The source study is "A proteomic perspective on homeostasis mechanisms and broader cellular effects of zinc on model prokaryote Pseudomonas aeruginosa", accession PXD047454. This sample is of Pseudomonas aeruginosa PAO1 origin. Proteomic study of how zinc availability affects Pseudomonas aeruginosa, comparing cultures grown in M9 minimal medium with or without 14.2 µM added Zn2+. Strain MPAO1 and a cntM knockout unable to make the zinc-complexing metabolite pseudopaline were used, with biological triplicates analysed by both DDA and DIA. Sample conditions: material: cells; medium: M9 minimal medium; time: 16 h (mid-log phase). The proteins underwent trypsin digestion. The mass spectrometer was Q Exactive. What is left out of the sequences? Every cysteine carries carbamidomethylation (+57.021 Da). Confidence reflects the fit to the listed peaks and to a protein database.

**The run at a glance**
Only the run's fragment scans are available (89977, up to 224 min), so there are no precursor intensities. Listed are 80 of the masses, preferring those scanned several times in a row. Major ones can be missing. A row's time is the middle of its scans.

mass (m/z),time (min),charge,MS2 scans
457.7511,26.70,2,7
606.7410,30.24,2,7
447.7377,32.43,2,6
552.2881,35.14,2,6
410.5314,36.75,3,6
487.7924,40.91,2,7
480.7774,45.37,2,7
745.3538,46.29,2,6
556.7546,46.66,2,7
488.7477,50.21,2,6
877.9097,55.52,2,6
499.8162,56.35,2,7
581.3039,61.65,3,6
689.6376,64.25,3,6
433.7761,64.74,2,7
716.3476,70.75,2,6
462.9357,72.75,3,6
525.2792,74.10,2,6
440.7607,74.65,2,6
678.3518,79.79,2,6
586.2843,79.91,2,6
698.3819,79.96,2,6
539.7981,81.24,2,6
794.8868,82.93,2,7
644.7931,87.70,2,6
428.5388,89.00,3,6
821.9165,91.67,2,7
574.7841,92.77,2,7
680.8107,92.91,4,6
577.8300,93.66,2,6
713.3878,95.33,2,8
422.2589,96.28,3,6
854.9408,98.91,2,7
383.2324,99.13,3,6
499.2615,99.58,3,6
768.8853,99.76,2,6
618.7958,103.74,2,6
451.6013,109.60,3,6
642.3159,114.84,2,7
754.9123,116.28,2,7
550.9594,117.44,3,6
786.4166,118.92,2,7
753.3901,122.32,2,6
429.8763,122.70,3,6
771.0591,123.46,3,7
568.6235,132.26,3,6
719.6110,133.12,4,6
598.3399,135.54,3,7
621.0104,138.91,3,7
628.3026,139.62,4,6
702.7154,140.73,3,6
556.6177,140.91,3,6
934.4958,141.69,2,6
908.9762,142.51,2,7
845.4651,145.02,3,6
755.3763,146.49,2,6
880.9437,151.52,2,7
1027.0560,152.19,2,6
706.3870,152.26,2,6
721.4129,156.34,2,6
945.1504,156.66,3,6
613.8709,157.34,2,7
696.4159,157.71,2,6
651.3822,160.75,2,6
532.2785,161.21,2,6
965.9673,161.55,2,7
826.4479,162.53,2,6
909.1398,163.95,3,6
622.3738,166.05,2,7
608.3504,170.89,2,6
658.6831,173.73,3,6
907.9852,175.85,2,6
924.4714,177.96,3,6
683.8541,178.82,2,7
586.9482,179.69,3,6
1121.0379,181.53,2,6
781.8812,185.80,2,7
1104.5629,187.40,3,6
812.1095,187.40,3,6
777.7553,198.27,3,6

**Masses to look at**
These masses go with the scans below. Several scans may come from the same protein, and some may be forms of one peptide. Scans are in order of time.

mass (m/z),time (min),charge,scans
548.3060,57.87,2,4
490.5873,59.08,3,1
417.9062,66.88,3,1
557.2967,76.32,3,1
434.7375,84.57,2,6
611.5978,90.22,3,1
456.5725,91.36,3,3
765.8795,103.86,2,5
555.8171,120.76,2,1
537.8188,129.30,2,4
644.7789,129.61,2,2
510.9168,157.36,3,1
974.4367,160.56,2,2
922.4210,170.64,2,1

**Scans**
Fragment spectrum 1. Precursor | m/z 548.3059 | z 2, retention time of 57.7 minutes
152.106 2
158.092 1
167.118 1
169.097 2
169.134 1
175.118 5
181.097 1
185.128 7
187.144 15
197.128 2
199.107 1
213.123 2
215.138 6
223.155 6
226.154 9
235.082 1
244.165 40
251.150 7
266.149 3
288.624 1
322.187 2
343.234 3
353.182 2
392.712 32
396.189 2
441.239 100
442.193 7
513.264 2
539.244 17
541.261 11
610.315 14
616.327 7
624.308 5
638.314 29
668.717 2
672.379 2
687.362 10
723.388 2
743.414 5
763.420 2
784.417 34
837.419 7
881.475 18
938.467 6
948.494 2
Fragment ions:
m/z 169.097: internal-PA
m/z 181.097: internal-TP-H2O
m/z 187.144: a2
m/z 197.128: b2-H2O
m/z 199.107: internal-TP
m/z 215.138: b2
m/z 226.154: y2-H2O
m/z 244.165: y2
m/z 266.149: internal-PPA
m/z 343.234: y3
m/z 353.182: internal-PPAS
m/z 392.712: y8 2+
m/z 441.239: y9 2+
m/z 442.193: internal-PASGE
m/z 539.244: internal-PPASGE
m/z 541.261: internal-PASGEV
m/z 616.327: y6
m/z 687.362: y7
m/z 784.417: y8
m/z 881.475: y9
Candidate sequences:
1. LTPPASGEVPK: 0.99

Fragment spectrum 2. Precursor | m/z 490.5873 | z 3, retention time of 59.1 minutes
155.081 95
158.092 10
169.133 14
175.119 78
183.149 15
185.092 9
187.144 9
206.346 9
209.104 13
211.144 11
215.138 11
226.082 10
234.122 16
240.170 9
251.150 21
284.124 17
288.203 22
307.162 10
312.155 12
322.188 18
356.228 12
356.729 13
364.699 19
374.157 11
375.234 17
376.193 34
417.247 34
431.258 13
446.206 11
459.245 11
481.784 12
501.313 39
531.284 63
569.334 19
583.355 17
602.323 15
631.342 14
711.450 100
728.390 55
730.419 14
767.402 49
Fragment ions:
m/z 158.092: y1-NH3
m/z 175.119: y1
m/z 251.150: b2
m/z 284.124: internal-PGE
m/z 307.162: b6 2+
m/z 312.155: internal-PVD
m/z 322.188: b3
m/z 364.699: y6 2+
m/z 417.247: y3
m/z 459.245: b4
m/z 631.342: y5
m/z 728.390: y6
Candidate sequences:
1. LHAHPGEPVDLER: 0.99

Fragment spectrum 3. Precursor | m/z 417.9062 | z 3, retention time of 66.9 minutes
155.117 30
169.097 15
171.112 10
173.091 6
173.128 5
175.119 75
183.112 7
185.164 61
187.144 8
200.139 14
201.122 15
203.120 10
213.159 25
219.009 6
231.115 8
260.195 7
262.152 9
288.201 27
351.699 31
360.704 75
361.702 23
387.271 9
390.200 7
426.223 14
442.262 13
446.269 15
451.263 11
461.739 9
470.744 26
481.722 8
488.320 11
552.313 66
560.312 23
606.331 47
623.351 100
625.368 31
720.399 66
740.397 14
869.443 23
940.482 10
Fragment ions:
m/z 175.119: y1
m/z 185.164: a2
m/z 213.159: b2
m/z 361.702: y6-H2O 2+
m/z 387.271: y3
m/z 426.223: y7-H2O 2+
m/z 451.263: internal-HTIV
m/z 461.739: y8-H2O 2+
m/z 470.744: y8 2+
m/z 488.320: y4
m/z 625.368: y5
m/z 740.397: y6
m/z 869.443: y7
m/z 940.482: y8
Candidate sequences:
1. VLVAEDHTIVR: 0.99

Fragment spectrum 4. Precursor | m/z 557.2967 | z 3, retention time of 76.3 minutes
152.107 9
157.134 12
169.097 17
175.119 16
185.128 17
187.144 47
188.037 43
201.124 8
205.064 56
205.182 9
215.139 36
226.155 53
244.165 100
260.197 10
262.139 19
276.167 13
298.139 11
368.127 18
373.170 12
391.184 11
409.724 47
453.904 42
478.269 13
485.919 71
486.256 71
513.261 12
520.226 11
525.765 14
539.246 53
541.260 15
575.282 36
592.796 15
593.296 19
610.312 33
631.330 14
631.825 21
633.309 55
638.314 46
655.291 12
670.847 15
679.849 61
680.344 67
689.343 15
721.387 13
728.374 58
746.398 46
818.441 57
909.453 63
Relative to scan 1, this peptide measures about 574.27 Da heavier. The peaks in common include that scan's b2 and y2. Moved by the same mass, divided by the ion's charge: scan 1's y8 2+ to 679.849 (y13 2+ here), y9 2+ to 728.374 (y14 2+ here).
Fragment ions:
m/z 187.144: a2
m/z 215.139: b2
m/z 226.155: y2-H2O
m/z 244.165: y2
m/z 373.170: internal-SGEV
m/z 409.724: y7 2+
m/z 478.269: y4
m/z 485.919: y14 3+
m/z 486.256: y14 3+ M+1
m/z 539.246: internal-PPASGE
m/z 541.260: internal-PASGEV
m/z 575.282: y5-H2O
m/z 593.296: y5
m/z 631.330: y12 2+
m/z 670.847: y13-H2O 2+
m/z 679.849: y13 2+
m/z 680.344: y13 2+ M+1
m/z 721.387: y6
m/z 728.374: y14 2+
m/z 818.441: y7
Candidate sequences:
1. LTPPASGEVPKDYAPK: 0.99

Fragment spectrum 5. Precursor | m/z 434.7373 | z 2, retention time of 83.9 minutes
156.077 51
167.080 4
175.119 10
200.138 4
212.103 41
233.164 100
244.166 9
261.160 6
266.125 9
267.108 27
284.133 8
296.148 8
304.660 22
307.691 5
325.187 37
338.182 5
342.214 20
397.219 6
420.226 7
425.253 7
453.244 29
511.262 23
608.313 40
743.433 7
Fragment ions: -
Candidate sequences: no confident match

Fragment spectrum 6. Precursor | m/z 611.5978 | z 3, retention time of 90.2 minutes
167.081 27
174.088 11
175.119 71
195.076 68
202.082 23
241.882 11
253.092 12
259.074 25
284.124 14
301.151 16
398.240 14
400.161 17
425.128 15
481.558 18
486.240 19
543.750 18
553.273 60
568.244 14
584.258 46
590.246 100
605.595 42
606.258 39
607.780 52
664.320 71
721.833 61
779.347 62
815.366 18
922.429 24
Fragment ions:
m/z 175.119: y1
m/z 259.074: b2-NH3
m/z 481.558: y11 3+
m/z 486.240: y7 2+
m/z 543.750: y8 2+
m/z 553.273: y4
m/z 605.595: p-H2O 3+
m/z 607.780: y9 2+
m/z 664.320: y10 2+
m/z 721.833: y11 2+
m/z 779.347: y12 2+
m/z 815.366: y6
Candidate sequences:
1. QM(+15.99)DDLQDRFDSYQR: 0.99

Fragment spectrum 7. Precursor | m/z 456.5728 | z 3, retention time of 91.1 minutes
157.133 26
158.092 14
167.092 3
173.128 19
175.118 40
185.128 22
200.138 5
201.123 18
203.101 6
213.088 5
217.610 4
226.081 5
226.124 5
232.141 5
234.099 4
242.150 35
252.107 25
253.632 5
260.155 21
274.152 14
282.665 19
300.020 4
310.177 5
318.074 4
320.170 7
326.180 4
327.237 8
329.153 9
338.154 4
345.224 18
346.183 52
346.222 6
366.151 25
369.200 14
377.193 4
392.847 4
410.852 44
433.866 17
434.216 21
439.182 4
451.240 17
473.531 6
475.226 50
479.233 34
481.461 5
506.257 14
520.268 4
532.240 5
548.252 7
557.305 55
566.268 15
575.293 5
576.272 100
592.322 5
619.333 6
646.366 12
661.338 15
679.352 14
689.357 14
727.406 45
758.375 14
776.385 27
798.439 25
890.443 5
Fragment ions:
m/z 158.092: y1-NH3
m/z 173.128: internal-LS-CO
m/z 175.118: y1
m/z 201.123: internal-LS
m/z 232.141: y2
m/z 234.099: b3-H2O
m/z 252.107: b3
m/z 329.153: y3-NH3
m/z 338.154: a4
m/z 346.183: y3
m/z 366.151: b4
m/z 451.240: a5
m/z 475.226: y4
m/z 479.233: b5
m/z 575.293: b6-NH3
m/z 576.272: y5
m/z 592.322: b6
m/z 661.338: b7-H2O
m/z 679.352: b7
m/z 689.357: y6
m/z 758.375: y7-H2O
m/z 776.385: y7
Candidate sequences:
1. GGHNLLSLTENGR: 0.99

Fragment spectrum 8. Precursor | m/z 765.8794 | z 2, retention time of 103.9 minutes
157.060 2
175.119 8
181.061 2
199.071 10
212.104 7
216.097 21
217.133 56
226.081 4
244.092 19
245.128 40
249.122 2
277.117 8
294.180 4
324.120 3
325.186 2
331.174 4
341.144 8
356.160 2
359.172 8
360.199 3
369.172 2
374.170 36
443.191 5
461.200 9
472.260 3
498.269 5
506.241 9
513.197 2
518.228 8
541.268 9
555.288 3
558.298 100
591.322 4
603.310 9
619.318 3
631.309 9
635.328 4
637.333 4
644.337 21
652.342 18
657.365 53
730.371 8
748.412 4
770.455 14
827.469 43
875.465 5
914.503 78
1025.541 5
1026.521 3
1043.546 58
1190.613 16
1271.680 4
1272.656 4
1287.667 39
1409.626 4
Fragment ions:
m/z 175.119: y1
m/z 216.097: a2
m/z 217.133: internal-PF-CO
m/z 226.081: b2-H2O
m/z 244.092: b2
m/z 245.128: internal-PF
m/z 249.122: internal-FE-CO
m/z 277.117: internal-FE
m/z 324.120: b3-NH3
m/z 341.144: b3
m/z 356.160: internal-EPF-H2O
m/z 360.199: y4
m/z 374.170: internal-EPF
m/z 461.200: internal-PFES
m/z 541.268: y6-NH3
m/z 558.298: y6
m/z 631.309: internal-PFESGI
m/z 635.328: y13-H2O 2+
m/z 644.337: y13 2+
m/z 657.365: y7
m/z 770.455: y8
m/z 827.469: y9
m/z 914.503: y10
m/z 1025.541: y11-H2O
m/z 1026.521: y11-NH3
m/z 1043.546: y11
m/z 1190.613: y12
m/z 1287.667: y13
Candidate sequences:
1. NEPFESGIVPTGGAR: 0.99

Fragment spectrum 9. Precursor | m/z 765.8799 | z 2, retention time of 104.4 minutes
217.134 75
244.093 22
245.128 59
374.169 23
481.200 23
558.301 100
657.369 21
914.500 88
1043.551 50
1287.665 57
The same precursor as scan 8. Shared peaks include that scan's b2, y6, y7, y10, y11 and y13.
Fragment ions:
m/z 217.134: internal-PF-CO
m/z 244.093: b2
m/z 245.128: internal-PF
m/z 374.169: internal-EPF
m/z 558.301: y6
m/z 657.369: y7
m/z 914.500: y10
m/z 1043.551: y11
m/z 1287.665: y13
Candidate sequences:
1. NEPFESGIVPTGGAR: 0.90

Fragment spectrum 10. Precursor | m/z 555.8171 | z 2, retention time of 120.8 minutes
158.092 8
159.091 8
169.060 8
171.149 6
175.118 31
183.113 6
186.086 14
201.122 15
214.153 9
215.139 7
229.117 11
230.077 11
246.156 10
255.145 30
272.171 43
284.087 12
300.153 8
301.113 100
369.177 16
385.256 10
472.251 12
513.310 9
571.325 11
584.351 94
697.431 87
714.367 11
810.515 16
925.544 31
Fragment ions:
m/z 158.092: a2
m/z 169.060: b2-NH3
m/z 175.118: y1
m/z 186.086: b2
m/z 201.122: internal-DL-CO
m/z 229.117: internal-DL
m/z 230.077: internal-ND
m/z 255.145: y2-NH3
m/z 272.171: y2
m/z 284.087: b3-NH3
m/z 301.113: b3
m/z 385.256: y3
m/z 513.310: y4
m/z 584.351: y5
m/z 697.431: y6
m/z 810.515: y7
m/z 925.544: y8
Candidate sequences:
1. ANDLLAQIPR: 0.99

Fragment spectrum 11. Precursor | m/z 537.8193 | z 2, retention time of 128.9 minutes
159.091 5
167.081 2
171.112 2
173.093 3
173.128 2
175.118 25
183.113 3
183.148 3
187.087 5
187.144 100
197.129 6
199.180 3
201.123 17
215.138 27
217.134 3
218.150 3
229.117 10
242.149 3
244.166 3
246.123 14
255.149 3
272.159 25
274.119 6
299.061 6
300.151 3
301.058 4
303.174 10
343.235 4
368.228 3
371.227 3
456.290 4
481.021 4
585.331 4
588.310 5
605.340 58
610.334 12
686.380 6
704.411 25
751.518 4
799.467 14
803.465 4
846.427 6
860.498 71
Fragment ions:
m/z 171.112: internal-LG
m/z 175.118: y1
m/z 187.144: a2
m/z 197.129: b2-H2O
m/z 215.138: b2
m/z 244.166: a3
m/z 272.159: b3
m/z 303.174: y5 2+
m/z 343.235: a4
m/z 371.227: b4
m/z 588.310: y5-NH3
m/z 605.340: y5
m/z 704.411: y6
m/z 803.465: y7
m/z 860.498: y8
Candidate sequences:
1. TLGVVPFSVR: 0.99

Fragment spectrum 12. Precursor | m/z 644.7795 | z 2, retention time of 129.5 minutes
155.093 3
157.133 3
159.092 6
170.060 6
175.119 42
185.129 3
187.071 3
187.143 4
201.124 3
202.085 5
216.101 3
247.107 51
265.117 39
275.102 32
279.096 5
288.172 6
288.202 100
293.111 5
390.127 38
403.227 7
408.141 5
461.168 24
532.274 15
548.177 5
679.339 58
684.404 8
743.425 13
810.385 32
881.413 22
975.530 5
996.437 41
Fragment ions:
m/z 175.119: y1
m/z 187.071: internal-DA
m/z 265.117: a2
m/z 275.102: b2-H2O
m/z 279.096: internal-YD
m/z 288.202: y2
m/z 293.111: b2
m/z 390.127: b3-H2O
m/z 403.227: y3
m/z 408.141: b3
m/z 461.168: b4-H2O
m/z 532.274: y4
m/z 679.339: y5
m/z 810.385: y6
m/z 881.413: y7
m/z 996.437: y8
Candidate sequences:
1. EYDAMFEDIR: 0.99

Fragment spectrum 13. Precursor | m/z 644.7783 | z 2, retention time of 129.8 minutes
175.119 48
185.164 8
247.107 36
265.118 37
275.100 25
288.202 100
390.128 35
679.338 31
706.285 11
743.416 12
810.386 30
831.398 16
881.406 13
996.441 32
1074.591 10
Same precursor as scan 12 and at about the same time. Recurring here: scan 12's y1, y2, y5, y6 and y8.
Fragment ions:
m/z 175.119: y1
m/z 265.118: a2
m/z 275.100: b2-H2O
m/z 288.202: y2
m/z 390.128: b3-H2O
m/z 679.338: y5
m/z 810.386: y6
m/z 996.441: y8
Candidate sequences:
1. EYDAMFEDIR: 0.99

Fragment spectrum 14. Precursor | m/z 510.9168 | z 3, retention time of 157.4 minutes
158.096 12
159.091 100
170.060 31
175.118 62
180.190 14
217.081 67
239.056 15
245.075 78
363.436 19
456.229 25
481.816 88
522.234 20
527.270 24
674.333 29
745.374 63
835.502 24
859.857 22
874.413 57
Fragment ions:
m/z 159.091: imm(W)
m/z 175.118: y1
m/z 217.081: a2
m/z 245.075: b2
m/z 456.229: y4
m/z 522.234: y9-NH3 2+
m/z 527.270: y5
m/z 674.333: y6
m/z 745.374: y7
m/z 874.413: y8
Candidate sequences:
1. DEILWEAFASGHR: 0.99

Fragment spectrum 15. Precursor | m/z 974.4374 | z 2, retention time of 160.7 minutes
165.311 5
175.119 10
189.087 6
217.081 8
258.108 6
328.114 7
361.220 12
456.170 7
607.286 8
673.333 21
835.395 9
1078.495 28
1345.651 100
Fragment ions:
m/z 175.119: y1
m/z 189.087: a2
m/z 217.081: b2
m/z 258.108: internal-EGA
m/z 328.114: b3-H2O
m/z 361.220: y3
m/z 456.170: b5-H2O
m/z 607.286: y5
m/z 673.333: y12 2+
m/z 835.395: y7
m/z 1078.495: y9
m/z 1345.651: y12
Candidate sequences:
1. SEEGAEPGLGWIDMDSVR: 0.90

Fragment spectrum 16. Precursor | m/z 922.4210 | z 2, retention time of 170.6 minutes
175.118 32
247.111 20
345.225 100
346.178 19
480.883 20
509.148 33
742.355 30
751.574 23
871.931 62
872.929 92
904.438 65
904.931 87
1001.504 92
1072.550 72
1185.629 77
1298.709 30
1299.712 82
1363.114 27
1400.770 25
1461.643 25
Fragment ions: -
Candidate sequences: unassigned

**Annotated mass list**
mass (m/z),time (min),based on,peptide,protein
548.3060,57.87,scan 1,LTPPASGEVPK,Z-ring associated protein G (Q9HVX4)
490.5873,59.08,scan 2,LHAHPGEPVDLER,Acetyl-CoA carboxylase alpha subunit (Q9I4Q3)
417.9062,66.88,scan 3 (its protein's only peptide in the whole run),VLVAEDHTIVR,Probable two-component response regulator (Q9I5T7) (rests on one peptide)
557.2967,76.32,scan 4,LTPPASGEVPKDYAPK,Z-ring associated protein G (Q9HVX4)
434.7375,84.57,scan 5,unassigned,-
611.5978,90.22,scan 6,QM(+15.99)DDLQDRFDSYQR,Z-ring associated protein G (Q9HVX4)
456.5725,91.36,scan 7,GGHNLLSLTENGR,nuoL
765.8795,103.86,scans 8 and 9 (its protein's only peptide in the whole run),NEPFESGIVPTGGAR,nuoA2 (rests on one peptide)
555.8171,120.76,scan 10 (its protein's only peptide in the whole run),ANDLLAQIPR,DUF1285 domain-containing protein (Q9HZP4) (rests on one peptide)
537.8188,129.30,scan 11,TLGVVPFSVR,nuoL
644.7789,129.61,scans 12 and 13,EYDAMFEDIR,Acetyl-CoA carboxylase alpha subunit (Q9I4Q3)
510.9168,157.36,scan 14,DEILWEAFASGHR,nuoL
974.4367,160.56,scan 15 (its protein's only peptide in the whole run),SEEGAEPGLGWIDMDSVR,hisH2 (rests on one peptide)
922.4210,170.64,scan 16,unassigned,-

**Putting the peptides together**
- Scans 1, 4 and 6: 3 peptides of Z-ring associated protein G (PA4441, Q9HVX4). These scans cover residues 40-53 and 115-130 of its 148 residues.
- Scans 2, 12 and 13: 2 peptides of Acetyl-CoA carboxylase alpha subunit (PA1076, Q9I4Q3). These scans cover residues 91-100 and 103-115 of its 120 residues.
- Scans 7, 11 and 14: 3 peptides of NADH-quinone oxidoreductase subunit L (nuoL, Q9I0J1). These scans cover residues 402-414 and 571-593 of its 615 residues.